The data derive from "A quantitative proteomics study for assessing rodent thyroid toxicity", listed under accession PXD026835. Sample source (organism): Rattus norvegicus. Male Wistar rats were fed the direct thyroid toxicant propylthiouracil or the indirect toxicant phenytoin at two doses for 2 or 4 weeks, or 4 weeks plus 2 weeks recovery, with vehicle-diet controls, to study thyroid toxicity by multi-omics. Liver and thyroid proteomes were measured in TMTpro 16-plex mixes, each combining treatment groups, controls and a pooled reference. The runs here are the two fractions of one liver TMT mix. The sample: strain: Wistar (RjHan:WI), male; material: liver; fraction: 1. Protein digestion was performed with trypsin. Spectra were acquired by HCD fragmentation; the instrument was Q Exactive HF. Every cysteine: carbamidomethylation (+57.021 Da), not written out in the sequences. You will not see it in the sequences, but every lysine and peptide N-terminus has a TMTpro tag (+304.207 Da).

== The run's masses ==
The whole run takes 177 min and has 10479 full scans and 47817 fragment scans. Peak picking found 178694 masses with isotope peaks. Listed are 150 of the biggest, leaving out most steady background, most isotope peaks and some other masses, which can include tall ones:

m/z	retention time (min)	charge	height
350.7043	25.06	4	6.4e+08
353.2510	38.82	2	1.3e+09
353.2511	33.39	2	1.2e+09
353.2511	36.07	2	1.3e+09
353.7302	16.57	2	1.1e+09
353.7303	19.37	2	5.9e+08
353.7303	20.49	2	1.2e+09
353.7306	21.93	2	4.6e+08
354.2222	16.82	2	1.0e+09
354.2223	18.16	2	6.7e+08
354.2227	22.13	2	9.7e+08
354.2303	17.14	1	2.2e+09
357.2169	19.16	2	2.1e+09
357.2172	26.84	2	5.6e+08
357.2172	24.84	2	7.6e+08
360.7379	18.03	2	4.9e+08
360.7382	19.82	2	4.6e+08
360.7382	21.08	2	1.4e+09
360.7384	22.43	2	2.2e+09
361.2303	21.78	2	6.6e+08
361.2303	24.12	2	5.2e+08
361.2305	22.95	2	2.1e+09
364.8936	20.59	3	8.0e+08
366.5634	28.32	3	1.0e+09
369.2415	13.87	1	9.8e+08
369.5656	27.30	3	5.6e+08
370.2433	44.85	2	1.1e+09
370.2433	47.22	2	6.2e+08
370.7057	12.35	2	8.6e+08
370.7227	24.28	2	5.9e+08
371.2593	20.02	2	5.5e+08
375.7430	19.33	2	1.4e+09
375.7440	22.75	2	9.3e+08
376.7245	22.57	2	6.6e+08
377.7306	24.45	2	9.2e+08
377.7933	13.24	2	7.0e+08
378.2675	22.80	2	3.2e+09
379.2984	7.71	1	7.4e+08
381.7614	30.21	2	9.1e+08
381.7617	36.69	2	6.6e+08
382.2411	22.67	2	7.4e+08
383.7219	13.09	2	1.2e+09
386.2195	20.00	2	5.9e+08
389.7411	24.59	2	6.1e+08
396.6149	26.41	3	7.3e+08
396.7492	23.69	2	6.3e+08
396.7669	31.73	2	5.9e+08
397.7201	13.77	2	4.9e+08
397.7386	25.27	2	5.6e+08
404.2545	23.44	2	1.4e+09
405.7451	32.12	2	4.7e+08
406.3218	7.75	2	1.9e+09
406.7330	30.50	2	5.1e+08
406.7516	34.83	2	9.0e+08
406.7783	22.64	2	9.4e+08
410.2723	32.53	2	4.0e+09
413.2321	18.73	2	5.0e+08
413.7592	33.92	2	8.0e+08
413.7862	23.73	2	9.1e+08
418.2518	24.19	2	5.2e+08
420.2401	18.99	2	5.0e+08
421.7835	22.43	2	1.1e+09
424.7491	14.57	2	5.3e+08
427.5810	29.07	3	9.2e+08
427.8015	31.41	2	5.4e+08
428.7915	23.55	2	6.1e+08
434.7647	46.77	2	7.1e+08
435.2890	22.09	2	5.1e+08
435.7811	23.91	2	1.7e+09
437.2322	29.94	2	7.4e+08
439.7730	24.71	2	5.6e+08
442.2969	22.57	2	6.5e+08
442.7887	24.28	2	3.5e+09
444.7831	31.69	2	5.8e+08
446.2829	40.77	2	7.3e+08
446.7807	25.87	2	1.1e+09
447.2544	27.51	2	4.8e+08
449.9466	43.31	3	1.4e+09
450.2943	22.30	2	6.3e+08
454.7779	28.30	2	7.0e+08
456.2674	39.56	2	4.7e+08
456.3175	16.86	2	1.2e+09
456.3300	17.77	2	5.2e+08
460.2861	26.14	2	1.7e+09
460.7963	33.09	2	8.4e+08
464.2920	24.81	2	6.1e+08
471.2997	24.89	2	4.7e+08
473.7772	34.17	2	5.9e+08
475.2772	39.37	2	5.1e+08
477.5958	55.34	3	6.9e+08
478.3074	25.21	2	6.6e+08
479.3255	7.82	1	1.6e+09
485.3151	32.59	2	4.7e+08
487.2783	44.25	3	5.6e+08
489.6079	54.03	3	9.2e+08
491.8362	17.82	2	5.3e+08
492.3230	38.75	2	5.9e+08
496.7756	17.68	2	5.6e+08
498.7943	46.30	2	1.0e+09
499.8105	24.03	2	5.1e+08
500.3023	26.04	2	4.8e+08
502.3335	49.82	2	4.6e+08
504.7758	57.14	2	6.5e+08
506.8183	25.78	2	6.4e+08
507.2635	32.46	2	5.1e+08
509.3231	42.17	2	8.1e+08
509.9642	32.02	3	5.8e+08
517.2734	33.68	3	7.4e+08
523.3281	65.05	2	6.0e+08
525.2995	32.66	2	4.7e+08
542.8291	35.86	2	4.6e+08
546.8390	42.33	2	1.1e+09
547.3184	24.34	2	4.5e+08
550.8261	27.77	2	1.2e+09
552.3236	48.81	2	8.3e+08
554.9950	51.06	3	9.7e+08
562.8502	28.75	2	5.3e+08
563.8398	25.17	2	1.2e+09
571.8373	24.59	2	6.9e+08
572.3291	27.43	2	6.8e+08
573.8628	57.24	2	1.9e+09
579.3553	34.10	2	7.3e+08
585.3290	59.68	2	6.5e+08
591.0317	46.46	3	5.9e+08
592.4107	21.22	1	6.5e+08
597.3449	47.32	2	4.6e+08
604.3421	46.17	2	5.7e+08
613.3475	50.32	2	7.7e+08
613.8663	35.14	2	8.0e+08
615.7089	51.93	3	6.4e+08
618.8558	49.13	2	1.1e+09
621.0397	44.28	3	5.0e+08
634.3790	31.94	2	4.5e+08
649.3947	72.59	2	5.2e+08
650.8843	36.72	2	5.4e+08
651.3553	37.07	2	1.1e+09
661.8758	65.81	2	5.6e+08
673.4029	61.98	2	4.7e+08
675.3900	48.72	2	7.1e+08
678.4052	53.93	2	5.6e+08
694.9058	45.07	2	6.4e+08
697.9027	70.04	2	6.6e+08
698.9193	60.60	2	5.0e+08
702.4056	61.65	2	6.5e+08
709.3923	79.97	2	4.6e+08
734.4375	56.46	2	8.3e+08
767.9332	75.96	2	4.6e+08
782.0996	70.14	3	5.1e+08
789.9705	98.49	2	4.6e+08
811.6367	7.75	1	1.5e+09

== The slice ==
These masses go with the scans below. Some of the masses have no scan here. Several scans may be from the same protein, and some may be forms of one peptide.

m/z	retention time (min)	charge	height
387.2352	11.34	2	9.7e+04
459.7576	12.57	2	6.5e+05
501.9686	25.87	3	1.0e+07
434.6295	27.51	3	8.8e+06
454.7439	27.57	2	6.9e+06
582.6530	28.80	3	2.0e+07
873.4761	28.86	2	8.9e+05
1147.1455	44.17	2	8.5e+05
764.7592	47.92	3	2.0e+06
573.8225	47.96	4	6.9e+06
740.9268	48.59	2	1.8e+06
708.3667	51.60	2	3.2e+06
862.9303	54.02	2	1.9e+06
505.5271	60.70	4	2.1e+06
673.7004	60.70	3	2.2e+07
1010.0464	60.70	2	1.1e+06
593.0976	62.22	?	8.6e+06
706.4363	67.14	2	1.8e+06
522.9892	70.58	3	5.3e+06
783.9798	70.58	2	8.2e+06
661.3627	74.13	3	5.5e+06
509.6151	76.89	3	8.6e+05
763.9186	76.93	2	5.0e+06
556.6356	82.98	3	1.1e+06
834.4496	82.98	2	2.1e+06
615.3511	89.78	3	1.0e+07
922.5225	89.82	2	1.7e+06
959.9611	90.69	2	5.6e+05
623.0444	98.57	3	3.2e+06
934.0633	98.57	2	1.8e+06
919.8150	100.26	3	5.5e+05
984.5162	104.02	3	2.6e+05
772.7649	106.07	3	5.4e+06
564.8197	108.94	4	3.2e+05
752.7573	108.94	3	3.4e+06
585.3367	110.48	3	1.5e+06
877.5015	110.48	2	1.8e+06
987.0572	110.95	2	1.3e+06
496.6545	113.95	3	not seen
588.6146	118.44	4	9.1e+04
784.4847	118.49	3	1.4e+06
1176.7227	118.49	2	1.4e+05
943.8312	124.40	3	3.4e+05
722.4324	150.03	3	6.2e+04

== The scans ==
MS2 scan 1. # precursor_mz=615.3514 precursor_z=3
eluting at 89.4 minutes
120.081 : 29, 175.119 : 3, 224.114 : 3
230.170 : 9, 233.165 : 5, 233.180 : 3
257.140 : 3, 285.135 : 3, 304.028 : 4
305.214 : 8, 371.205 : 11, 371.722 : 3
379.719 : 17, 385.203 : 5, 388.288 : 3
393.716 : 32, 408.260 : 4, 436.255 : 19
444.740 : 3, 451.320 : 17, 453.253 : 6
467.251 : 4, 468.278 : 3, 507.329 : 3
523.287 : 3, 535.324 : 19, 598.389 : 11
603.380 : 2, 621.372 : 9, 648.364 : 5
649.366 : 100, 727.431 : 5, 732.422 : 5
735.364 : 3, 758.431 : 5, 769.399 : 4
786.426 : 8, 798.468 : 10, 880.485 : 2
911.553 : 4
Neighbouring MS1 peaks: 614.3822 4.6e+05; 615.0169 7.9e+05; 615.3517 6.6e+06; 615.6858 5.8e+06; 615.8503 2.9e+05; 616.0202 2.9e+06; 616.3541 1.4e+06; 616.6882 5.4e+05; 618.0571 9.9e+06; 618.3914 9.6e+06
Explained peaks: {"120.081": "imm F", "257.140": "HF-CO internal", "285.135": "HF internal", "305.214": "cleaved tag", "385.203": "b4-NH3++", "393.716": "b4++", "408.260": "a1+", "436.255": "b1+", "451.320": "y1+", "467.251": "b5++", "507.329": "a2+", "535.324": "b2+", "598.389": "y2+", "621.372": "a3+", "649.366": "b3+", "727.431": "y3+", "758.431": "a4+", "769.399": "b4-NH3+", "786.426": "b4+", "798.468": "y4+", "911.553": "y5+"}
Shortlist:
- MVNHFIAEFK	0.99
Protein: Heat shock cognate 71 kDa protein (Hspa8, P63018)

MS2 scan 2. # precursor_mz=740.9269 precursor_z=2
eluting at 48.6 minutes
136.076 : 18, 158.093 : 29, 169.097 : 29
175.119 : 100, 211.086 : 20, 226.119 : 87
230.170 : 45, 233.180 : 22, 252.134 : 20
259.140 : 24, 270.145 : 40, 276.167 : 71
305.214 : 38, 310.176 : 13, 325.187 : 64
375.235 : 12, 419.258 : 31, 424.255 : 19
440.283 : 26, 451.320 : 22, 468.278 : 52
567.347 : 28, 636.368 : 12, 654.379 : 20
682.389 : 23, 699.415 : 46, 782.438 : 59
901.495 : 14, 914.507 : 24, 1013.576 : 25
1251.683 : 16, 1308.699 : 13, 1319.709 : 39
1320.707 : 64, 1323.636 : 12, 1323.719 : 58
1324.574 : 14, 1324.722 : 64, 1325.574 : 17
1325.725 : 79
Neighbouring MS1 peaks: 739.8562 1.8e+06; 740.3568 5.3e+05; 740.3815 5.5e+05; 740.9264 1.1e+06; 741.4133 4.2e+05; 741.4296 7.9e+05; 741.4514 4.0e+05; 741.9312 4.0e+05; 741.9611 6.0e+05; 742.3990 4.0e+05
Explained peaks: {"136.076": "imm Y", "158.093": "y1-NH3+", "175.119": "y1+", "226.119": "QP internal", "259.140": "y2-NH3+", "276.167": "y2+", "305.214": "cleaved tag", "325.187": "PQV internal", "375.235": "y3+", "424.255": "PQVV internal", "440.283": "a1+", "468.278": "b1+", "567.347": "b2+", "636.368": "b3-H2O+", "654.379": "b3+", "682.389": "y6-NH3+", "699.415": "y6+", "782.438": "b4+", "914.507": "y8+", "1013.576": "y9+"}
Shortlist:
- YVSQPQVVTR	0.99
Protein: Synaptogyrin-2 (Syngr2, O54980)

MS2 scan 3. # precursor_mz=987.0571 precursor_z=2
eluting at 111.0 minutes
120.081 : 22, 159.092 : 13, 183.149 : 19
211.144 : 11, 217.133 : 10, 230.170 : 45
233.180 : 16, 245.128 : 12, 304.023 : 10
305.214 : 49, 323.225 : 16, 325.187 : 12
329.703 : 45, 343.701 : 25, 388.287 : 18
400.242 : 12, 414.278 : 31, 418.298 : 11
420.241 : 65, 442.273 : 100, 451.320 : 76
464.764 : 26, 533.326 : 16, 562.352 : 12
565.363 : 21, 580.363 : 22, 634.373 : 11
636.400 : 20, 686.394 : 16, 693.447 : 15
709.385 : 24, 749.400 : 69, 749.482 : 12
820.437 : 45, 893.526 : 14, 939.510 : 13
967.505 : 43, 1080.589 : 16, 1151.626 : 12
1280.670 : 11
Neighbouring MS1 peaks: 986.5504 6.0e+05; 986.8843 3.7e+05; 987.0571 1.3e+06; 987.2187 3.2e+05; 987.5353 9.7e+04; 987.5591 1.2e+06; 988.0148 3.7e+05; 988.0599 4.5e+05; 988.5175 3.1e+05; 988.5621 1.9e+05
Explained peaks: {"120.081": "imm F", "305.214": "cleaved tag", "420.241": "b1+", "451.320": "y1+", "533.326": "b2+", "562.352": "y2-H2O+", "580.363": "y2+", "634.373": "b3+", "693.447": "y3+", "749.400": "b4+", "820.437": "b5+", "893.526": "y5+", "939.510": "a6+", "967.505": "b6+", "1080.589": "b7+", "1151.626": "b8+", "1280.670": "b9+"}
Shortlist:
- DLTDAFLAEIEK	0.99
Protein: Cytochrome P450 2D3 (Cyp2d3, P12938)

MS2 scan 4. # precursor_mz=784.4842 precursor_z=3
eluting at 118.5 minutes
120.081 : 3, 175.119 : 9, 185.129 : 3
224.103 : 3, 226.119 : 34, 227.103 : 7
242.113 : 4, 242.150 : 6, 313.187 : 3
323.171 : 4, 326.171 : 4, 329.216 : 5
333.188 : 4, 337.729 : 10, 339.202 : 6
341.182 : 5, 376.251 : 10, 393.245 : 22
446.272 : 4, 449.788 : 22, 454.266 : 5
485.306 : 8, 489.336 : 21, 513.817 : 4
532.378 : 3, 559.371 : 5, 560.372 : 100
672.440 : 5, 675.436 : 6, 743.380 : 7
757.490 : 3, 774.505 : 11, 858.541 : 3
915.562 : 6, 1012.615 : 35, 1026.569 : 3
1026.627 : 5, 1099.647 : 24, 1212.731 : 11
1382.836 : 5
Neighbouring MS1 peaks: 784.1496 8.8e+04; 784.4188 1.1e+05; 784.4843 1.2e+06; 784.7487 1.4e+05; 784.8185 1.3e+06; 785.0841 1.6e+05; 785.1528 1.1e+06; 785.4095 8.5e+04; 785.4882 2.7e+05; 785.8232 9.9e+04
Explained peaks: {"175.119": "y1+", "185.129": "LA internal", "224.103": "SPG-H2O internal", "226.119": "PQ internal", "242.113": "SPG internal", "242.150": "QL internal", "313.187": "QLA internal", "333.188": "y3+", "339.202": "PQL internal", "341.182": "PGSV internal", "376.251": "b1+", "446.272": "y4+", "454.266": "PGSVL internal", "489.336": "b2+", "532.378": "a3+", "560.372": "b3+", "672.440": "y6+", "858.541": "y8+", "915.562": "y9+", "1012.615": "y10+", "1026.627": "b8+", "1099.647": "y11+", "1212.731": "y12+", "1382.836": "y14+"}
Shortlist:
- ALAPQLAGLLSPGSVLLLSAR	0.99
Protein: Sepiapterin reductase (Spr, P18297)

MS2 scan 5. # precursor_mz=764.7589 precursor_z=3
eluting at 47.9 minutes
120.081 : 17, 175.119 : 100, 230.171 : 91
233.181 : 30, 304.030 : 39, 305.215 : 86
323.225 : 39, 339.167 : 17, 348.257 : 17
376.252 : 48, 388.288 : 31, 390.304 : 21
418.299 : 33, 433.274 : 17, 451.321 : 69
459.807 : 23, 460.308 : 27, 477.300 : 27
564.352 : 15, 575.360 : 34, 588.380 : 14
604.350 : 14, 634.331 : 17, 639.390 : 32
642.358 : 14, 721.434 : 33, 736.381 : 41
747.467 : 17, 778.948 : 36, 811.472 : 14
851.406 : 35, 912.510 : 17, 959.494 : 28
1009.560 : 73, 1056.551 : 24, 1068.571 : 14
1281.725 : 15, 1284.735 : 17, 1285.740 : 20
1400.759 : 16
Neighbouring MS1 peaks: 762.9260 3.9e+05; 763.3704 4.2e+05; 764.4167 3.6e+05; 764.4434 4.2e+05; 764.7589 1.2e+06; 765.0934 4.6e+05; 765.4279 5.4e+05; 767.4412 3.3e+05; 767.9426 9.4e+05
Explained peaks: {"175.119": "y1+", "305.215": "cleaved tag", "348.257": "a1+", "376.252": "b1+", "564.352": "y4+", "642.358": "b7++", "721.434": "y10++", "736.381": "b5+", "778.948": "y11++", "851.406": "b6+", "912.510": "y8+", "1009.560": "y9+"}
Shortlist:
- ASGTN[Deamidated]DKPGGPHYILR	0.90
Protein: Multifunctional fusion protein (Aldh4a1, B4F768)

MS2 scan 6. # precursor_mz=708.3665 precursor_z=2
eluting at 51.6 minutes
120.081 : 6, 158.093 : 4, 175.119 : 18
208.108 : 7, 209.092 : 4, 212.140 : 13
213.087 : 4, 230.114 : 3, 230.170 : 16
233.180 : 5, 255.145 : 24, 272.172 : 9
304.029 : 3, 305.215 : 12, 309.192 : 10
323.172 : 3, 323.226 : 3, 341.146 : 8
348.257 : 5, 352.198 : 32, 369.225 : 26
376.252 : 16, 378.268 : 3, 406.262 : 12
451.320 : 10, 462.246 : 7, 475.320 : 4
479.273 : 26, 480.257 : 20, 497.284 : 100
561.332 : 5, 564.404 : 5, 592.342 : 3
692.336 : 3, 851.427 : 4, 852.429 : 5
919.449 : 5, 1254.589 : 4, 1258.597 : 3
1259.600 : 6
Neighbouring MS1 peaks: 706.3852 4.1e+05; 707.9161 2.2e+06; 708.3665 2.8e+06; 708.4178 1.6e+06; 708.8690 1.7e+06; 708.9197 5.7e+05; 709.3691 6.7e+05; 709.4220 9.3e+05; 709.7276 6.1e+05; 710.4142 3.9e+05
Explained peaks: {"158.093": "y1-NH3+", "175.119": "y1+", "213.087": "DP internal", "255.145": "y2-NH3+", "272.172": "y2+", "305.215": "cleaved tag", "323.172": "QPP internal", "341.146": "PDQ internal", "352.198": "y3-NH3+", "369.225": "y3+", "378.268": "a1+", "406.262": "b1+", "479.273": "y4-H2O+", "480.257": "y4-NH3+", "497.284": "y4+", "592.342": "b2+", "692.336": "y6-NH3+", "919.449": "b5+"}
Shortlist:
- TWDPDQPPR	0.99
Protein: Cytochrome P450 2D3 (Cyp2d3, P12938)

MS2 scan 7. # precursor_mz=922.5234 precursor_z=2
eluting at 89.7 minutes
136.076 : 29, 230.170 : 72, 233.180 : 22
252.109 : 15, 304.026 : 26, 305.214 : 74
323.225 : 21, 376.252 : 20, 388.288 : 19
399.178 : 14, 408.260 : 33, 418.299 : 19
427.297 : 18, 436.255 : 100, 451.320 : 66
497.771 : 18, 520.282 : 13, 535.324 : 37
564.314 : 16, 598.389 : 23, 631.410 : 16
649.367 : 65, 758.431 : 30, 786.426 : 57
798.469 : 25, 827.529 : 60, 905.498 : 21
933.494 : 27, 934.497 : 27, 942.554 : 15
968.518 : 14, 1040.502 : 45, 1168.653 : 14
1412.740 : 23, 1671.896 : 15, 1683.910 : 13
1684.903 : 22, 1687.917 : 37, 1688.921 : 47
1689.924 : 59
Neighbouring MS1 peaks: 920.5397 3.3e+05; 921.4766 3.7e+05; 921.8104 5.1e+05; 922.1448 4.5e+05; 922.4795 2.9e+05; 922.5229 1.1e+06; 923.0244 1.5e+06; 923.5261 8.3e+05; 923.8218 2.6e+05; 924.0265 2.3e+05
Same neutral mass as scan 1, in a different charge state and at about the same time. The peaks in common include that scan's b1+, b2+, b3+, b4+, y1+, y2+ and y4+.
Explained peaks: {"305.214": "cleaved tag", "399.178": "NHF internal", "408.260": "a1+", "436.255": "b1+", "451.320": "y1+", "535.324": "b2+", "598.389": "y2+", "649.367": "b3+", "758.431": "a4+", "786.426": "b4+", "798.469": "y4+", "905.498": "a5+", "933.494": "b5+", "934.497": "b5+ isotope"}
Shortlist:
- MVNHFIAEFK	0.99
Protein: Heat shock cognate 71 kDa protein (Hspa8, P63018)

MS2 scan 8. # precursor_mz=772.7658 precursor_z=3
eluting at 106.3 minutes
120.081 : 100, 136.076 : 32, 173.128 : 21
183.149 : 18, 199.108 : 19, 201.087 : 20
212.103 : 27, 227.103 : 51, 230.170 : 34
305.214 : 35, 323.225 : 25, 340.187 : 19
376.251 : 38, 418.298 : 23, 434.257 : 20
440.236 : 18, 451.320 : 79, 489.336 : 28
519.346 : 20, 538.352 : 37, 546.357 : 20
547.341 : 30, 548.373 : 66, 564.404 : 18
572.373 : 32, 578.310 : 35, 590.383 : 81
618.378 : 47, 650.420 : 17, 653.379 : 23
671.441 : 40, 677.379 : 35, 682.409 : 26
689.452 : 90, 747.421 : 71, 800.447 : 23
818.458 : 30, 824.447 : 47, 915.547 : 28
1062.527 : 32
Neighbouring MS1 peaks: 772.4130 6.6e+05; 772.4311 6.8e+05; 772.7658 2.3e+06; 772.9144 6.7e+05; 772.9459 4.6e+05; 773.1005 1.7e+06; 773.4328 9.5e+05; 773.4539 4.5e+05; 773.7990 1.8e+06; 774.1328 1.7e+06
Explained peaks: none made
Shortlist: none found

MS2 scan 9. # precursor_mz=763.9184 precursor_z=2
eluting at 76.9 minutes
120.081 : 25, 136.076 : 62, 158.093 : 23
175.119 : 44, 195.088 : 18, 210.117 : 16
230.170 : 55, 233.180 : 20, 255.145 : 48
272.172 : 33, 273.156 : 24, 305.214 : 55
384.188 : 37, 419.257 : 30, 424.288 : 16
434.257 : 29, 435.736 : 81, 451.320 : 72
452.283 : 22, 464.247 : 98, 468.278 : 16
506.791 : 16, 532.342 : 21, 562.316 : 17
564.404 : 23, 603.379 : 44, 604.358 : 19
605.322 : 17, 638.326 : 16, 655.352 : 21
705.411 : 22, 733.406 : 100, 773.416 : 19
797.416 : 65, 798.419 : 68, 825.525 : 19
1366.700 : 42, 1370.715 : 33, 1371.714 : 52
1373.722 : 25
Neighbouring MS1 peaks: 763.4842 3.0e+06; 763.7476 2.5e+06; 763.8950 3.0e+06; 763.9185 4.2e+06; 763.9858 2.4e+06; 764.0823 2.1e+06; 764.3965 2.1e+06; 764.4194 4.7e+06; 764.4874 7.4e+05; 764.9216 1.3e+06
Explained peaks: {"120.081": "imm F", "158.093": "y1-NH3+", "175.119": "y1+", "255.145": "y2-NH3+", "272.172": "y2+", "305.214": "cleaved tag", "424.288": "a1+", "452.283": "b1+", "638.326": "y6-NH3+", "655.352": "y6+", "773.416": "b4+"}
Shortlist:
- FSFSVPTGQPR	0.99
Protein: Cytochrome P450 2D3 (Cyp2d3, P12938)

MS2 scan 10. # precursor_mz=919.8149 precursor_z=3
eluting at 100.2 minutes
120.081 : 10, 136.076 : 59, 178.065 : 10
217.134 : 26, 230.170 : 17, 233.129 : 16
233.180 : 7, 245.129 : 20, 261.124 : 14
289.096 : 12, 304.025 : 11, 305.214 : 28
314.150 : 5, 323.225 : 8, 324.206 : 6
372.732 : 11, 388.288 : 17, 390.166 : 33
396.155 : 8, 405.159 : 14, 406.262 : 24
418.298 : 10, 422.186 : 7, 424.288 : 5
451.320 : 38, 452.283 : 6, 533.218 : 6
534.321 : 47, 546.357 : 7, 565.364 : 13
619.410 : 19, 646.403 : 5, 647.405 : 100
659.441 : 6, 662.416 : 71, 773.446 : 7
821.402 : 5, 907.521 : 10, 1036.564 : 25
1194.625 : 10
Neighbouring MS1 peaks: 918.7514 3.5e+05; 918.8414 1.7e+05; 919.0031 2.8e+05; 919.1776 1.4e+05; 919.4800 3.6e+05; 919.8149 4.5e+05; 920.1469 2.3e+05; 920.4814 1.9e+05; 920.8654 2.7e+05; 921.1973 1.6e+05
Explained peaks: {"120.081": "imm F", "136.076": "imm Y", "217.134": "PF-CO internal", "233.129": "PY-CO internal", "245.129": "PF internal", "261.124": "PY internal", "289.096": "CQ internal", "305.214": "cleaved tag", "390.166": "PYE internal", "405.159": "PFC internal", "406.262": "b1+", "451.320": "y1+", "533.218": "PFCQ internal", "534.321": "b2+", "565.364": "y2+", "619.410": "a3+", "647.405": "b3+", "662.416": "y3+", "773.446": "y4-NH3+", "907.521": "b5+", "1036.564": "b6+", "1194.625": "y7+"}
Shortlist:
- TQLPYEYYSLPFCQPNK at M+1	0.99
Protein: Transmembrane 9 superfamily member 4 (Tm9sf4, Q4KLL4)

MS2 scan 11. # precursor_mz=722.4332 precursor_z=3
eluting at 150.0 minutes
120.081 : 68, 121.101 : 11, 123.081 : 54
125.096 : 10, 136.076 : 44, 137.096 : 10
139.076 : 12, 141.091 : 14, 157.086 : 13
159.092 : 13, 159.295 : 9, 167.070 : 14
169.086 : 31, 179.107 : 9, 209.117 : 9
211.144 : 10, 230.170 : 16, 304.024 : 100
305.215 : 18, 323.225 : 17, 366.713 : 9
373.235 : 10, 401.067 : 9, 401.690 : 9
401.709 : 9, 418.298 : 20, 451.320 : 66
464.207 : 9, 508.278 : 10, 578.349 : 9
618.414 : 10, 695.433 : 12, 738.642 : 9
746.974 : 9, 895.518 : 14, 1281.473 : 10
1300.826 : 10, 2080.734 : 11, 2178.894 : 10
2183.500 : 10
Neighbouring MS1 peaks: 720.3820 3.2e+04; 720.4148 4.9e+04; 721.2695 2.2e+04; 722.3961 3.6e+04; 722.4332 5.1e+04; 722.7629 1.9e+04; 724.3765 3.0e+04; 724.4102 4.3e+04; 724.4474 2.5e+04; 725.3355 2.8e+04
Explained peaks: none made
Shortlist: unassigned

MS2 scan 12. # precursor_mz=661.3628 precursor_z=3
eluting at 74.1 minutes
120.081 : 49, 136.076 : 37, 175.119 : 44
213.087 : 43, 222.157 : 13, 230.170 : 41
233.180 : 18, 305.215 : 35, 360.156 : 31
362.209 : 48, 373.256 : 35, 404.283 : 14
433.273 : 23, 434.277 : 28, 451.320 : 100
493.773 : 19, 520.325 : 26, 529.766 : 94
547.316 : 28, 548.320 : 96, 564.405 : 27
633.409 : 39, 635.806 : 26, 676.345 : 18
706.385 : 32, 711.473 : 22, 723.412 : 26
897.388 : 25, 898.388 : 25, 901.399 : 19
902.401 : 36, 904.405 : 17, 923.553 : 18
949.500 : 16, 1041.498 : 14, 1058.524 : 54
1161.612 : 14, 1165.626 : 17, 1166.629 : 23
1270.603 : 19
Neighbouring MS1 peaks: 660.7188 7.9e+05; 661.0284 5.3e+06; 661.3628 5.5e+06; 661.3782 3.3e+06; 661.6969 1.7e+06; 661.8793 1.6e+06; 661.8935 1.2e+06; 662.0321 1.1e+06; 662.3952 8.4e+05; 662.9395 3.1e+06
Explained peaks: {"120.081": "imm F", "136.076": "imm Y", "213.087": "DP internal", "305.215": "cleaved tag", "360.156": "PDF internal", "362.209": "b3++", "451.320": "y1+", "529.766": "b6++", "564.405": "y2+", "635.806": "b8++", "706.385": "b3-NH3+", "711.473": "y3+", "723.412": "b3+", "923.553": "y5+", "1041.498": "b6-NH3+", "1058.524": "b6+", "1270.603": "b8+"}
Shortlist:
- RFDYGDPDFIK at M+1	0.99
Protein: Cytochrome P450 2D3 (Cyp2d3, P12938)

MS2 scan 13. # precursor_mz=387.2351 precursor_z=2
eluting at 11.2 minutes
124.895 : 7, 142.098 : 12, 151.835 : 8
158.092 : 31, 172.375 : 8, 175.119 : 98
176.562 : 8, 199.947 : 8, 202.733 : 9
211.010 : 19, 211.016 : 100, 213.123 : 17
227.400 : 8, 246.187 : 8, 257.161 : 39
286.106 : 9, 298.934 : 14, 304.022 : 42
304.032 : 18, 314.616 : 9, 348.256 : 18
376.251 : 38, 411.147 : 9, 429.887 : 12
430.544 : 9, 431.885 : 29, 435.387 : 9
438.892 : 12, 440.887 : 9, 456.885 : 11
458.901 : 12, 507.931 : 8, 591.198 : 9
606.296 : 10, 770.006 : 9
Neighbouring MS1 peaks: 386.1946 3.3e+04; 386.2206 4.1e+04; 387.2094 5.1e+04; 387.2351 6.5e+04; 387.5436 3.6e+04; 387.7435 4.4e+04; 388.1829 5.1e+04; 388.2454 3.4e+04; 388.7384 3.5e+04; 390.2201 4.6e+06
Explained peaks: none made
Shortlist: no peptide assigned

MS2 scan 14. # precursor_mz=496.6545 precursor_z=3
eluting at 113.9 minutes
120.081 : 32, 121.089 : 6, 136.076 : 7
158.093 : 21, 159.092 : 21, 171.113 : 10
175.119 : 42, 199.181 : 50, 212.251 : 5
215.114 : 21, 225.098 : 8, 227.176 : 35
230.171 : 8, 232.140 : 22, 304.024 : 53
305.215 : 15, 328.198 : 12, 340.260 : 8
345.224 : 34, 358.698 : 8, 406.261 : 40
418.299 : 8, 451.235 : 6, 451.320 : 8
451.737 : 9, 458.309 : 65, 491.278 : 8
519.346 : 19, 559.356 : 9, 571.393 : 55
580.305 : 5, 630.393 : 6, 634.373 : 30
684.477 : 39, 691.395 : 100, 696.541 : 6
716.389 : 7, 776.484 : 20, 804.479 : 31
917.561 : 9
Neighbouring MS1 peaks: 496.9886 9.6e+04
Explained peaks: {"158.093": "y1-NH3+", "171.113": "GI internal", "175.119": "y1+", "199.181": "IL-CO internal", "215.114": "y2-NH3+", "227.176": "IL internal", "232.140": "y2+", "305.215": "cleaved tag", "328.198": "y3-NH3+", "340.260": "ILL internal", "345.224": "y3+", "406.261": "b1+", "458.309": "y4+", "519.346": "b2+", "571.393": "y5+", "634.373": "b3+", "684.477": "y6+", "691.395": "b4+", "776.484": "a5+", "804.479": "b5+", "917.561": "b6+"}
Shortlist:
- TIDGILLLIGR	0.99
Protein: Cullin-4A (Cul4a, B2RYJ3)

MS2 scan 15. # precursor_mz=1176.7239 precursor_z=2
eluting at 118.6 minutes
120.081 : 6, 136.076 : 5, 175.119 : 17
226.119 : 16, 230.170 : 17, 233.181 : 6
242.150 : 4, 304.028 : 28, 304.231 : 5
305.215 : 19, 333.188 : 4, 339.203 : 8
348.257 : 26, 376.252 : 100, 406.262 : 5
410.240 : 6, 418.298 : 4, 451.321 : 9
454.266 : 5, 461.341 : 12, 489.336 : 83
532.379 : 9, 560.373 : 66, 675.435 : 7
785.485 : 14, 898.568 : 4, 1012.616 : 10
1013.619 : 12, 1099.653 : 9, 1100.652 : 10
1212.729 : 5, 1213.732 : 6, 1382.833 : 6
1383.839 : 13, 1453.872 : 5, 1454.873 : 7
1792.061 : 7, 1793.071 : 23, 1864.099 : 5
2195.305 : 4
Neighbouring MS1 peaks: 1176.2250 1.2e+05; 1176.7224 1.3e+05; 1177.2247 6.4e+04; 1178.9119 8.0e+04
Explained peaks: {"175.119": "y1+", "226.119": "PQ internal", "242.150": "QL internal", "305.215": "cleaved tag", "333.188": "y3+", "339.203": "PQL internal", "348.257": "a1+", "376.252": "b1+", "410.240": "LAPQ internal", "454.266": "PGSVL internal", "461.341": "a2+", "489.336": "b2+", "532.379": "a3+", "560.373": "b3+", "785.485": "b5+", "898.568": "b6+", "1012.616": "y10+", "1013.619": "y10+ isotope", "1099.653": "y11+", "1100.652": "y11+ isotope", "1212.729": "y12+", "1213.732": "y12+ isotope", "1382.833": "y14+", "1383.839": "y14+ isotope", "1453.872": "y15+", "1454.873": "y15+ isotope", "1792.061": "y18+", "1793.071": "b16+"}
Shortlist:
- ALAPQLAGLLSPGSVLLLSAR at M+1	0.99
Protein: Sepiapterin reductase (Spr, P18297)

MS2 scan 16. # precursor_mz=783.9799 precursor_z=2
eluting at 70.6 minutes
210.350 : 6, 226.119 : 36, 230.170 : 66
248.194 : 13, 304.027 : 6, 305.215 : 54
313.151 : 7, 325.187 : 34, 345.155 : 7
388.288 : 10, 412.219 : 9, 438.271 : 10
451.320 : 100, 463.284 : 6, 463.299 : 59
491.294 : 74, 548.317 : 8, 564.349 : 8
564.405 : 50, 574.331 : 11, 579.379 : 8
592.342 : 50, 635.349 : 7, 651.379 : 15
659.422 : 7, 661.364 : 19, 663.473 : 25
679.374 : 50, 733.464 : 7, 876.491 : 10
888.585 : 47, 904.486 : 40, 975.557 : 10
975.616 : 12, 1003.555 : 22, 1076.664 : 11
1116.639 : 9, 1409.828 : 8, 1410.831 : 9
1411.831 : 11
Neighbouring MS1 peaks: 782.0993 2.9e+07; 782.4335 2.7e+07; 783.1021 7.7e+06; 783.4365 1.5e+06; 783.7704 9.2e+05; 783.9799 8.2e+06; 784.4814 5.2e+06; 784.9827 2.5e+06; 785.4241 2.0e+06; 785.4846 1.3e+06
Explained peaks: {"226.119": "PQ internal", "305.215": "cleaved tag", "313.151": "SPQ internal", "325.187": "PQV internal", "412.219": "SPQV internal", "438.271": "PQVI internal", "451.320": "y1+", "463.299": "a1+", "491.294": "b1+", "564.349": "a2+", "564.405": "y2+", "574.331": "b2-H2O+", "592.342": "b2+", "651.379": "a3+", "661.364": "b3-H2O+", "663.473": "y3+", "679.374": "b3+", "876.491": "a5+", "888.585": "y5+", "904.486": "b5+", "975.557": "a6+", "975.616": "y6+", "1003.555": "b6+", "1076.664": "y7+", "1116.639": "b7+"}
Shortlist:
- WTSPQVIK	0.99
Protein: Multifunctional fusion protein (Aldh4a1, B4F768)

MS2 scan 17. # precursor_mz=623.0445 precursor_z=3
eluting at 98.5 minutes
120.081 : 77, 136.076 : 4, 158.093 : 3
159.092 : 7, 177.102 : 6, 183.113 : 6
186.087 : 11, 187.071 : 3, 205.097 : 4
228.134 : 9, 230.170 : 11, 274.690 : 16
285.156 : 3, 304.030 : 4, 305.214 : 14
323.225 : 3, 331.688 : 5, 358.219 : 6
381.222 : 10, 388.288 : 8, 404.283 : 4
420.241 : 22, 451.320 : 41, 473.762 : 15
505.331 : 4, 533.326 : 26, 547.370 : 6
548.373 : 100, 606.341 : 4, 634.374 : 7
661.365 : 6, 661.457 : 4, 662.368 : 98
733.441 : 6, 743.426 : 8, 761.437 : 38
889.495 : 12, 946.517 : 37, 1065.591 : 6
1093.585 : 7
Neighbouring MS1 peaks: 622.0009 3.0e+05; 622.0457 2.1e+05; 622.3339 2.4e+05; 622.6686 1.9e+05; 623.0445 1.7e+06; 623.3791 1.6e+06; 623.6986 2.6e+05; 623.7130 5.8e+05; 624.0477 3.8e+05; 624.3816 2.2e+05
Explained peaks: {"120.081": "imm F", "158.093": "QG-CO internal", "177.102": "GF-CO internal", "186.087": "QG internal", "205.097": "GF internal", "228.134": "VQ internal", "274.690": "y2++", "285.156": "VQG internal", "305.214": "cleaved tag", "420.241": "b1+", "451.320": "y1+", "505.331": "a2+", "533.326": "b2+", "548.373": "y2+", "634.374": "a3+", "661.457": "y3+", "662.368": "b3+", "733.441": "a4+", "743.426": "b4-H2O+", "761.437": "b4+", "889.495": "b5+", "946.517": "b6+", "1065.591": "a7+", "1093.585": "b7+"}
Shortlist:
- DIEVQGFLIPK	0.99
Protein: Cytochrome P450 2D3 (Cyp2d3, P12938) (or a close relative)

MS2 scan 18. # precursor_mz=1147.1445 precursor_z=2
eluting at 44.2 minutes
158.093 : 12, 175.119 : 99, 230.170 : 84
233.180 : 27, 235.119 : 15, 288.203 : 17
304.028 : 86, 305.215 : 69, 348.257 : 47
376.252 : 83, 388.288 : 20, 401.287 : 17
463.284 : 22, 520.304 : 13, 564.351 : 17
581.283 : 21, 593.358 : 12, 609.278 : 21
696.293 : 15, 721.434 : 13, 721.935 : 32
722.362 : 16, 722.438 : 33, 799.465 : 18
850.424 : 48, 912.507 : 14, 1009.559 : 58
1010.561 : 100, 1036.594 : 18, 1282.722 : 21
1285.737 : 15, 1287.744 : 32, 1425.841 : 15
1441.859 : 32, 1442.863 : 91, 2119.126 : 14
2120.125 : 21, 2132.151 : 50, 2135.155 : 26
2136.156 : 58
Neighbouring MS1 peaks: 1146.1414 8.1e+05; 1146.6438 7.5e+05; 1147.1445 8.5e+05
Explained peaks: {"158.093": "y1-NH3+", "175.119": "y1+", "288.203": "y2+", "305.215": "cleaved tag", "348.257": "a1+", "376.252": "b1+", "401.287": "y3+", "463.284": "b2+", "520.304": "b3+", "564.351": "y4+", "609.278": "PGGPHY internal", "721.434": "y10++", "721.935": "y10++ isotope", "722.438": "y10++ 2nd isotope", "850.424": "b6+", "912.507": "y8+", "1009.559": "y9+", "1010.561": "y9+ isotope", "1282.722": "b7+", "1441.859": "y10+", "1442.863": "y10+ isotope"}
Shortlist:
- ASGTNDKPGGPHYILR at M+2	0.99
Protein: Multifunctional fusion protein (Aldh4a1, B4F768)

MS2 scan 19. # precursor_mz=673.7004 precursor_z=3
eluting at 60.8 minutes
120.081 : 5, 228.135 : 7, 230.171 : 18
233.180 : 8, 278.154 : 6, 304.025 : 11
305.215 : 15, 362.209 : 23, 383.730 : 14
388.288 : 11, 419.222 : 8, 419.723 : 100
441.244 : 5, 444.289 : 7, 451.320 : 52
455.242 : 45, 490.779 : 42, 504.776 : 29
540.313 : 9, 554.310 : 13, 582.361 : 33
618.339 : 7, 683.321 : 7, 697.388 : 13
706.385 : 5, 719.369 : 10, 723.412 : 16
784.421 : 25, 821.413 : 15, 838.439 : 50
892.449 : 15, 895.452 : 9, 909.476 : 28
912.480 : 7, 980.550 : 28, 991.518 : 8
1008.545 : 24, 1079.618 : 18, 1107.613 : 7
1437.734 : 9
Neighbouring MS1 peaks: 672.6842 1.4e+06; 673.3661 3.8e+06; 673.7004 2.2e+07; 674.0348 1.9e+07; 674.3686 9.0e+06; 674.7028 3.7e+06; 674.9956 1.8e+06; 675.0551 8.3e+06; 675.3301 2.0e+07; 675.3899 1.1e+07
Explained peaks: {"120.081": "imm F", "228.135": "VQ internal", "305.215": "cleaved tag", "362.209": "b3++", "419.723": "b4++", "451.320": "y1+", "455.242": "b5++", "504.776": "b6++", "554.310": "b7++", "582.361": "y2+", "618.339": "b8++", "697.388": "y3+", "706.385": "b3-NH3+", "719.369": "b10++", "723.412": "b3+", "784.421": "y4+", "821.413": "b4-NH3+", "838.439": "b4+", "892.449": "b5-NH3+", "895.452": "y5-NH3+", "909.476": "b5+", "912.480": "y5+", "980.550": "a6+", "991.518": "b6-NH3+", "1008.545": "b6+", "1079.618": "a7+", "1107.613": "b7+", "1437.734": "b10+"}
Shortlist:
- RFDDAVVQSDMK	0.99
Protein: Heat shock cognate 71 kDa protein (Hspa8, P63018)

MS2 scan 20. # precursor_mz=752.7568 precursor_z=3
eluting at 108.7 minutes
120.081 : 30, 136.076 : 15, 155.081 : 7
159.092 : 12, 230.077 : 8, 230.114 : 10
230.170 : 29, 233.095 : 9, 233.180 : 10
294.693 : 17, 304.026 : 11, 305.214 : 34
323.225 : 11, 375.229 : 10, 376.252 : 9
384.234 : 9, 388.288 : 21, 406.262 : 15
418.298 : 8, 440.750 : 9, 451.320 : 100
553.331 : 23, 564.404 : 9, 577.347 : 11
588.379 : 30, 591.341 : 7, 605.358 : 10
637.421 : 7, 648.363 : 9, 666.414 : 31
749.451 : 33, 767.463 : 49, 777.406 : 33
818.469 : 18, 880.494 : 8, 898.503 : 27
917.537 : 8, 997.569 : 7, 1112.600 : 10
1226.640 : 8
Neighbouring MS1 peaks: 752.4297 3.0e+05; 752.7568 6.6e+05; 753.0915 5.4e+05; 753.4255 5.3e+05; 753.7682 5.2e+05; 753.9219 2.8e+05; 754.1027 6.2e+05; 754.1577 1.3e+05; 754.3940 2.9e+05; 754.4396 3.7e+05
Explained peaks: {"120.081": "imm F", "230.077": "DN internal", "233.095": "TM internal", "294.693": "y2++", "305.214": "cleaved tag", "406.262": "b1+", "451.320": "y1+", "553.331": "b2+", "588.379": "y2+", "666.414": "b3+", "749.451": "b4-H2O+", "767.463": "b4+", "818.469": "y4+", "880.494": "b5-H2O+", "898.503": "b5+", "917.537": "y5+", "997.569": "b6+", "1112.600": "b7+", "1226.640": "b8+"}
Shortlist:
- TFLTMVDNLVTEHK	0.99
Protein: Cytochrome P450 2D3 (Cyp2d3, P12938)

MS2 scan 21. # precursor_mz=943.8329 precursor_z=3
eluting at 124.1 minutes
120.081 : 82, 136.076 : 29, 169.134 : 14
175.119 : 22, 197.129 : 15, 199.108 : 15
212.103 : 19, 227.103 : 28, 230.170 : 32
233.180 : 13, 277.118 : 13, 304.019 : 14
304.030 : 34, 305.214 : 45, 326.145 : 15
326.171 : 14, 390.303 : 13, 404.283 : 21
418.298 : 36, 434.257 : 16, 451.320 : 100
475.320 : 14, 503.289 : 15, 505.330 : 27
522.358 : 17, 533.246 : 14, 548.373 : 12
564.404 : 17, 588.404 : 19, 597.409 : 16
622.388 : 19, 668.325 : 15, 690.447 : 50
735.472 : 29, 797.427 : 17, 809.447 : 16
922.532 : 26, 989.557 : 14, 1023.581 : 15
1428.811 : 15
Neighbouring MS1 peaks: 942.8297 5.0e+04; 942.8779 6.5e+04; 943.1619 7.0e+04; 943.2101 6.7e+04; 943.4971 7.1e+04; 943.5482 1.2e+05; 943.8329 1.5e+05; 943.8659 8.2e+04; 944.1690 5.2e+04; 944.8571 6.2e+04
Explained peaks: {"120.081": "imm F", "175.119": "y1+", "305.214": "cleaved tag", "434.257": "b1+", "597.409": "y5+", "668.325": "b3+", "989.557": "y8+"}
Shortlist:
- ESM[Oxidation]GEQTGLFPEVLNMFPVLLR at M+2	0.55
Protein: Cytochrome P450 2D3 (Cyp2d3, P12938), if the peptide is right

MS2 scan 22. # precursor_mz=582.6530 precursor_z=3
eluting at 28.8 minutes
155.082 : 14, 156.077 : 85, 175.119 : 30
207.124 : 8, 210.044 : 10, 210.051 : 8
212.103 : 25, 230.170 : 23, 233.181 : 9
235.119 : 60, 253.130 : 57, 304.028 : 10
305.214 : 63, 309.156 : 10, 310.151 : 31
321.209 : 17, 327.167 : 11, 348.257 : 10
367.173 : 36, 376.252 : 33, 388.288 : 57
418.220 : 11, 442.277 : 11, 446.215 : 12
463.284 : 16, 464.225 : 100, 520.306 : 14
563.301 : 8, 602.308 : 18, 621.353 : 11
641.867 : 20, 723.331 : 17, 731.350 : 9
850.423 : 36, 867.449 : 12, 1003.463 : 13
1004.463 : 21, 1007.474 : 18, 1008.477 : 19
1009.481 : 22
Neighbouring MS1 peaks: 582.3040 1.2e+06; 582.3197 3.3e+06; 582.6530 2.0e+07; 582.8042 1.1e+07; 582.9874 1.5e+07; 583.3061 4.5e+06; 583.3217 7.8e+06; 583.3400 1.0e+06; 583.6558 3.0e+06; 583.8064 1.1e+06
Explained peaks: {"155.082": "PG internal", "156.077": "y1+", "212.103": "PGG internal", "235.119": "y2-H2O+", "253.130": "y2+", "305.214": "cleaved tag", "309.156": "PGGP internal", "310.151": "y3+", "348.257": "a1+", "367.173": "y4+", "376.252": "b1+", "463.284": "b2+", "464.225": "y5+", "520.306": "b3+", "563.301": "y8++", "621.353": "b4+", "641.867": "b7++", "850.423": "b6+"}
Shortlist:
- ASGTNDKPGGPH	0.99
Protein: Multifunctional fusion protein (Aldh4a1, B4F768)

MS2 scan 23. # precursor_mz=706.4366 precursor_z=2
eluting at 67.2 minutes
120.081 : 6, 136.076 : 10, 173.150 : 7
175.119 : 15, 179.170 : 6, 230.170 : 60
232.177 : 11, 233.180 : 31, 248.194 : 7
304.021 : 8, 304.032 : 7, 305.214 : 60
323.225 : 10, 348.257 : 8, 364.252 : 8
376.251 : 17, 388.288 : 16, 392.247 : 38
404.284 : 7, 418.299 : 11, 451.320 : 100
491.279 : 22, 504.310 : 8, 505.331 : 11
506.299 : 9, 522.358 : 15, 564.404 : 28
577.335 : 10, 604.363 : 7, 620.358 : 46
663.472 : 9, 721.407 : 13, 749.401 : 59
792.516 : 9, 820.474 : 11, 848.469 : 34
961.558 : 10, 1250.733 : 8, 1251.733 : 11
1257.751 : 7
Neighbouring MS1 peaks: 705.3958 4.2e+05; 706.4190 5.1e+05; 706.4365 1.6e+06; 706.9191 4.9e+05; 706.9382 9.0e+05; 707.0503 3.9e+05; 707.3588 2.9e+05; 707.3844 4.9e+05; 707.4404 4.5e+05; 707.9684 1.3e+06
Explained peaks: {"305.214": "cleaved tag", "364.252": "a1+", "392.247": "b1+", "451.320": "y1+", "505.331": "b2+", "564.404": "y2+", "620.358": "b3+", "663.472": "y3+", "721.407": "a4+", "749.401": "b4+", "792.516": "y4+", "820.474": "a5+", "848.469": "b5+", "961.558": "b6+"}
Shortlist:
- SIDEVIK	0.99
Protein: Aldehyde dehydrogenase, cytosolic 1 (Aldh1a7, P13601)

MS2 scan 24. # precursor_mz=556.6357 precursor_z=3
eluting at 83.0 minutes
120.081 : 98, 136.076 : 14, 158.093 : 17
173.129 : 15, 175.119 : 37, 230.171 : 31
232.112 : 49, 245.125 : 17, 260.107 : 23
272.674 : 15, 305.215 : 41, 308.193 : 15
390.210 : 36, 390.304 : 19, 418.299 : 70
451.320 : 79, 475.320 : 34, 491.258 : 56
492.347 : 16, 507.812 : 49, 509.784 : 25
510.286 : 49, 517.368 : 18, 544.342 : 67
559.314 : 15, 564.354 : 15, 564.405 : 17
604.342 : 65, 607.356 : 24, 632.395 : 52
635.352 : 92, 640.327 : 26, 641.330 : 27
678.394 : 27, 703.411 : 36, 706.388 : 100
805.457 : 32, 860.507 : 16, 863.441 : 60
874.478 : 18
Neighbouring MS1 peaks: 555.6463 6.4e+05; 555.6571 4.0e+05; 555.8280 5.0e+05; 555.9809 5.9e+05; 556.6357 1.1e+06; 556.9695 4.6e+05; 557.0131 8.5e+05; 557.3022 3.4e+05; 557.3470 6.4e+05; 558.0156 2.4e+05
Explained peaks: {"158.093": "y1-NH3+", "175.119": "y1+", "232.112": "VC-CO internal", "245.125": "y2-NH3+", "260.107": "VC internal", "305.215": "cleaved tag", "390.210": "y4+", "390.304": "a1+", "418.299": "b1+", "475.320": "b2+", "491.258": "y5+", "604.342": "y6+", "607.356": "a3+", "635.352": "b3+", "678.394": "a4+", "703.411": "y7+", "706.388": "b4+", "805.457": "b5+", "863.441": "y8+"}
Shortlist:
- LGCAVCVLTGASR	0.99
Protein: Sepiapterin reductase (Spr, P18297)

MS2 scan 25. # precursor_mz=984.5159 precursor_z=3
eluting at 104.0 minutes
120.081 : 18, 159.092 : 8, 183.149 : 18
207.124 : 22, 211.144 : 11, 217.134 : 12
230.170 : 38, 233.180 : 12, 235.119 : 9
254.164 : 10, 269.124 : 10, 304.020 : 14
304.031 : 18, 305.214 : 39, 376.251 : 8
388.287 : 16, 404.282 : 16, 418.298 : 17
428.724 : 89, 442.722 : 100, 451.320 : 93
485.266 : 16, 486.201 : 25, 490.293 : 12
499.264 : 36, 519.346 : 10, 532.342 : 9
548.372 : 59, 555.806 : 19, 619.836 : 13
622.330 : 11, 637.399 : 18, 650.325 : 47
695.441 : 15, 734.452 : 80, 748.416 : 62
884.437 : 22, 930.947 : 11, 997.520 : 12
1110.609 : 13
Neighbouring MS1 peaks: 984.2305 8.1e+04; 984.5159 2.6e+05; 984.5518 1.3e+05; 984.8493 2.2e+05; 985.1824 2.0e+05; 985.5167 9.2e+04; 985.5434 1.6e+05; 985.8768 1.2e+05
Explained peaks: {"120.081": "imm F", "159.092": "imm W", "183.149": "LP-CO internal", "207.124": "PH-CO internal", "211.144": "LP internal", "235.119": "PH internal", "305.214": "cleaved tag", "376.251": "b1+", "442.722": "b5++", "451.320": "y1+", "490.293": "b2+", "499.264": "b6++", "555.806": "b7++", "619.836": "b8++", "622.330": "a3+", "637.399": "y2+", "650.325": "b3+", "734.452": "y3+", "884.437": "b5+", "930.947": "b14++", "997.520": "b6+", "1110.609": "b7+"}
Shortlist:
- ANCPHIIQFGSTDDPFLPWK	0.99
Protein: Serine hydrolase RBBP9 (Rbbp9, O88350)

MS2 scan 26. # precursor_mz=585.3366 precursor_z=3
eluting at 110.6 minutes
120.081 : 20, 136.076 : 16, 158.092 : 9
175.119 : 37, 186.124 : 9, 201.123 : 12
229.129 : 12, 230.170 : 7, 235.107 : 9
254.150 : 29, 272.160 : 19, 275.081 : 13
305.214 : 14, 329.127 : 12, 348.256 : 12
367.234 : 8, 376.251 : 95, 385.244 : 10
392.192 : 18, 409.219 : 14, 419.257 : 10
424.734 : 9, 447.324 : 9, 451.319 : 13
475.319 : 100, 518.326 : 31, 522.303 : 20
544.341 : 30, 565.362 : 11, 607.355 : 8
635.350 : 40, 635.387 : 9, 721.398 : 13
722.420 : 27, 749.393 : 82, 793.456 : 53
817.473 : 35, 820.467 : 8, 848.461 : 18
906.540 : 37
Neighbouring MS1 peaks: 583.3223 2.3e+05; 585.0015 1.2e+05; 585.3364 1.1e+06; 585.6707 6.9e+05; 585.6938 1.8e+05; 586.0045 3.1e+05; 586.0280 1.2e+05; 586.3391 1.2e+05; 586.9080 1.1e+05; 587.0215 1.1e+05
Explained peaks: {"136.076": "imm Y", "158.092": "y1-NH3+", "175.119": "y1+", "201.123": "SL internal", "229.129": "y2-NH3+", "235.107": "YA internal", "254.150": "IAS-H2O internal", "272.160": "IAS internal", "275.081": "CN internal", "305.214": "cleaved tag", "348.256": "a1+", "376.251": "b1+", "385.244": "IASL internal", "392.192": "y3-NH3+", "409.219": "y3+", "447.324": "a2+", "475.319": "b2+", "522.303": "y4+", "607.355": "a3+", "635.350": "b3+", "635.387": "y5+", "721.398": "a4+", "722.420": "y6+", "749.393": "b4+", "793.456": "y7+", "820.467": "a5+", "848.461": "b5+", "906.540": "y8+"}
Shortlist:
- AVCNVIASLIYAR	0.99
Protein: Cytochrome P450 2D3 (Cyp2d3, P12938)

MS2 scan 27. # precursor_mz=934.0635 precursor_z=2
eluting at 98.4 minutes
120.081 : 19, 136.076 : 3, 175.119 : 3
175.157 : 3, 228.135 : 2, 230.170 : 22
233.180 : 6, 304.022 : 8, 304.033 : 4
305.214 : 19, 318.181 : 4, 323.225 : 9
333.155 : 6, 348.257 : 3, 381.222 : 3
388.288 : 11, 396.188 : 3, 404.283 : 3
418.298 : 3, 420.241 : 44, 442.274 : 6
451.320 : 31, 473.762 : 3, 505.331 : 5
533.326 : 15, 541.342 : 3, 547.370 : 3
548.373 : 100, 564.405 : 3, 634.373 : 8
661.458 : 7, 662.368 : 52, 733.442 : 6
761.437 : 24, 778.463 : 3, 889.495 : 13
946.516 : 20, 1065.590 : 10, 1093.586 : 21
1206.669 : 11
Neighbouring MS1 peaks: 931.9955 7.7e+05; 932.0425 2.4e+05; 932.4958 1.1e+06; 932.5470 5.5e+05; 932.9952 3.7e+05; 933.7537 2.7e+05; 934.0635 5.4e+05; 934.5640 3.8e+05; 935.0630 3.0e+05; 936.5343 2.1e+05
Same neutral mass as scan 17, at another charge and at about the same time. The peaks in common include scan 17's b3+, b4+, b5+, b6+, b7+, y1+, y2+ and y3+.
Explained peaks: {"120.081": "imm F", "228.135": "VQ internal", "305.214": "cleaved tag", "318.181": "GFL internal", "333.155": "QGF internal", "420.241": "b1+", "451.320": "y1+", "505.331": "a2+", "533.326": "b2+", "548.373": "y2+", "634.373": "a3+", "661.458": "y3+", "662.368": "b3+", "733.442": "a4+", "761.437": "b4+", "889.495": "b5+", "946.516": "b6+", "1065.590": "a7+", "1093.586": "b7+", "1206.669": "b8+"}
Shortlist:
- DIEVQGFLIPK	0.99
Protein: Cytochrome P450 2D3 (Cyp2d3, P12938) (or a close relative)

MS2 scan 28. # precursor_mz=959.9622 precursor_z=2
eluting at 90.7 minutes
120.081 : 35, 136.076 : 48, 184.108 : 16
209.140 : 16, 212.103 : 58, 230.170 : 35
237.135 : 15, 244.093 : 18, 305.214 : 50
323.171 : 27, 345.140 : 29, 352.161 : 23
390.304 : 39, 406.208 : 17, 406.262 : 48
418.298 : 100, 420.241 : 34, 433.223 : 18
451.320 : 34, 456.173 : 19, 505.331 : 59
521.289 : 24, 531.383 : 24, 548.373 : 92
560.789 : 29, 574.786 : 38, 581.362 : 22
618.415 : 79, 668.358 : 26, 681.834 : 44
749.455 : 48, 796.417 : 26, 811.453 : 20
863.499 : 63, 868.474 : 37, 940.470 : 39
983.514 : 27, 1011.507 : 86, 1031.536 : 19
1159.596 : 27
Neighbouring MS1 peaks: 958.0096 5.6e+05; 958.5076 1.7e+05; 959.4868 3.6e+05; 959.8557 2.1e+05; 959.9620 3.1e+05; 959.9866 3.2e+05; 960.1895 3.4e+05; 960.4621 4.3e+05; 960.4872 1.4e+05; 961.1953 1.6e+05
Explained peaks: {"120.081": "imm F", "136.076": "imm Y", "305.214": "cleaved tag", "352.161": "HVD internal", "420.241": "b1+", "521.289": "b2+", "574.786": "b8++", "668.358": "b3+", "681.834": "b10++", "796.417": "b4+", "940.470": "b6+", "983.514": "a7+", "1011.507": "b7+"}
Shortlist:
- DTFQSGAHVDFYDI	0.99
Protein: Sepiapterin reductase (Spr, P18297)
Likely also present: LYTEGYQVPPGATYTAIEAPK/3 at m/z 959.86, with y1+ 451.320, y2+ 548.373, b2+ 581.362, b4+ 811.453, b5+ 868.474, b6+ 1031.536, b7+ 1159.596

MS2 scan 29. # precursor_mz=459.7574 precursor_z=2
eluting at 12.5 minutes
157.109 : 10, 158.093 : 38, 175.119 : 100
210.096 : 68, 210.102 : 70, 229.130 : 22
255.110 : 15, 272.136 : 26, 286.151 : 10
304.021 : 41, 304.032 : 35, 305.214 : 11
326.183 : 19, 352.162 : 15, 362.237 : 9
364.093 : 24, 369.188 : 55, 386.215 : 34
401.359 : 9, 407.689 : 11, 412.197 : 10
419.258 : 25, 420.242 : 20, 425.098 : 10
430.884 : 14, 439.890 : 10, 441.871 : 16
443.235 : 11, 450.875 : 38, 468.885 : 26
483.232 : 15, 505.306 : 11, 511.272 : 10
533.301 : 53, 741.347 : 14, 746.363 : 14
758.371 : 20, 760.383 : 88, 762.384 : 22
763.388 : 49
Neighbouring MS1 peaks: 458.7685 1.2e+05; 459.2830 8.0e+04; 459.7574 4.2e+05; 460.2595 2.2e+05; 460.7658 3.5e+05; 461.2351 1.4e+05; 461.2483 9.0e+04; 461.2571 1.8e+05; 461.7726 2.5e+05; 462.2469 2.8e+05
Explained peaks: {"157.109": "y1-H2O+", "158.093": "y1-NH3+", "175.119": "y1+", "305.214": "cleaved tag", "362.237": "b1+", "369.188": "y4-NH3+", "386.215": "y4+", "419.258": "b2+", "443.235": "y5+", "483.232": "y6-NH3+", "505.306": "a4+", "533.301": "b4+"}
Shortlist:
- GGGGGGPR	0.80
Protein: Sorting nexin-27 (Snx27, Q8K4V4), if the peptide is right

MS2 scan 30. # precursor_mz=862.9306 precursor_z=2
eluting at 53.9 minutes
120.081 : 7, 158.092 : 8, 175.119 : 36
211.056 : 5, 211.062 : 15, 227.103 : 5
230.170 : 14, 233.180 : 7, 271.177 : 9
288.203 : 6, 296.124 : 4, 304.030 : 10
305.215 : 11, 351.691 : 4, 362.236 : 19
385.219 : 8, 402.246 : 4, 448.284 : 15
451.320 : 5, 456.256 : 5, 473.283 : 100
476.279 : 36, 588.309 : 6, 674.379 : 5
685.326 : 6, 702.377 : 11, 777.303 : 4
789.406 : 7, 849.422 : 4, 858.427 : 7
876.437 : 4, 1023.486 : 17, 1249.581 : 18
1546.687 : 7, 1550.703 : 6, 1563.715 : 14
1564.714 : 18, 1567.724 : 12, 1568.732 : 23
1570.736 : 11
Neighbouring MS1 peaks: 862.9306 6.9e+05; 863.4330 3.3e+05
Explained peaks: {"120.081": "imm F", "158.092": "y1-NH3+", "175.119": "y1+", "227.103": "PE internal", "271.177": "y2-NH3+", "288.203": "y2+", "305.215": "cleaved tag", "362.236": "b1+", "385.219": "y3-NH3+", "402.246": "y3+", "448.284": "a2+", "456.256": "y4-NH3+", "473.283": "y4+", "476.279": "b2+", "588.309": "y5+", "674.379": "a4+", "685.326": "y6-NH3+", "702.377": "b4+", "789.406": "b5+", "849.422": "y7+", "858.427": "b6-H2O+", "876.437": "b6+", "1023.486": "y9+", "1249.581": "y11+"}
Shortlist:
- GNPESSFNDANLR	0.99
Protein: Cytochrome P450 2D3 (Cyp2d3, P12938)

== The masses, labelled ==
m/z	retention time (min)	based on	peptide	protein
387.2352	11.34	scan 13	unassigned	-
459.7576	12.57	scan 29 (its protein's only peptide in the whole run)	GGGGGGPR (uncertain)	Snx27, if the peptide is right (rests on one peptide)
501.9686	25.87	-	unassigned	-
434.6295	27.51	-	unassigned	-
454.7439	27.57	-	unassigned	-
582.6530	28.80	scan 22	ASGTNDKPGGPH	Aldh4a1
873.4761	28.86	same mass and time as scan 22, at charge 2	ASGTNDKPGGPH	Aldh4a1
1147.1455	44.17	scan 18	ASGTNDKPGGPHYILR at M+2	Aldh4a1
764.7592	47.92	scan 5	ASGTN[Deamidated]DKPGGPHYILR	Aldh4a1
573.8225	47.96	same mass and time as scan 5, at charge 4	ASGTN[Deamidated]DKPGGPHYILR	Aldh4a1
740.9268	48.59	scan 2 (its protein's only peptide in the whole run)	YVSQPQVVTR	Syngr2 (rests on one peptide)
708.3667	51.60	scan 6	TWDPDQPPR	Cyp2d3
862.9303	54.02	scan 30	GNPESSFNDANLR	Cyp2d3
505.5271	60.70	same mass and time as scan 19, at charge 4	RFDDAVVQSDMK	Hspa8
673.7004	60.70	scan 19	RFDDAVVQSDMK	Hspa8
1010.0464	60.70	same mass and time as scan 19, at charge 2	RFDDAVVQSDMK	Hspa8
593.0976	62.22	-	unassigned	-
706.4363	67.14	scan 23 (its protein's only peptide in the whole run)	SIDEVIK	Aldh1a7 (rests on one peptide)
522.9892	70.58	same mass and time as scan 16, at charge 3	WTSPQVIK	Aldh4a1
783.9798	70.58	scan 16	WTSPQVIK	Aldh4a1
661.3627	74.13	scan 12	RFDYGDPDFIK at M+1	Cyp2d3
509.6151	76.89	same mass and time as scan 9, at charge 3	FSFSVPTGQPR	Cyp2d3
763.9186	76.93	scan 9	FSFSVPTGQPR	Cyp2d3
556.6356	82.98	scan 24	LGCAVCVLTGASR	Spr
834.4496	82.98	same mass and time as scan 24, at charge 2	LGCAVCVLTGASR	Spr
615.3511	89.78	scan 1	MVNHFIAEFK	Hspa8
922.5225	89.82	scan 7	MVNHFIAEFK	Hspa8
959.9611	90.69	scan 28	DTFQSGAHVDFYDI	Spr
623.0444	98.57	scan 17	DIEVQGFLIPK	Cyp2d3 (or a close relative)
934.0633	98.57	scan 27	DIEVQGFLIPK	Cyp2d3 (or a close relative)
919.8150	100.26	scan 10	TQLPYEYYSLPFCQPNK at M+1	Tm9sf4
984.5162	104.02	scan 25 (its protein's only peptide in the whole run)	ANCPHIIQFGSTDDPFLPWK	Rbbp9 (rests on one peptide)
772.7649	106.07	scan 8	unassigned	-
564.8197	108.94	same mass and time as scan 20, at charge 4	TFLTMVDNLVTEHK	Cyp2d3
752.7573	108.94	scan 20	TFLTMVDNLVTEHK	Cyp2d3
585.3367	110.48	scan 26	AVCNVIASLIYAR	Cyp2d3
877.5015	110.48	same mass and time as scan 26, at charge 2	AVCNVIASLIYAR	Cyp2d3
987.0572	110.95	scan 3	DLTDAFLAEIEK	Cyp2d3
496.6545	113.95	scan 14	TIDGILLLIGR	Cul4a
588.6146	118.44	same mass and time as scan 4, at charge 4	ALAPQLAGLLSPGSVLLLSAR	Spr
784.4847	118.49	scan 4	ALAPQLAGLLSPGSVLLLSAR	Spr
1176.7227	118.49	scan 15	ALAPQLAGLLSPGSVLLLSAR at M+1	Spr
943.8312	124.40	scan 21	ESM[Oxidation]GEQTGLFPEVLNMFPVLLR at M+2 (uncertain)	Cyp2d3, if the peptide is right
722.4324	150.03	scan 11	unassigned	-

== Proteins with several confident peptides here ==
- Scans 1, 7 and 19: 2 peptides of Heat shock cognate 71 kDa protein (Hspa8, P63018). These scans cover residues 77-88 and 237-246 of its 646 residues.
- Scans 3, 6, 9, 12, 17, 20, 26, 27 and 30: 8 peptides of Cytochrome P450 2D3 (Cyp2d3, P12938). These scans cover residues 184-207, 249-262, 264-284, 287-299, 384-394 and 467-477 of its 500 residues. 1 of the peptides could also come from a close relative. Scan 21 may belong here too.
- Scans 4, 15, 24 and 28: 3 peptides of Sepiapterin reductase (Spr, P18297). These scans cover residues 6-18, 23-43 and 249-262 of its 262 residues.
- Scans 5, 16, 18 and 22: 3 peptides of Multifunctional fusion protein (Aldh4a1, B4F768). These scans cover residues 534-557 of its 572 residues.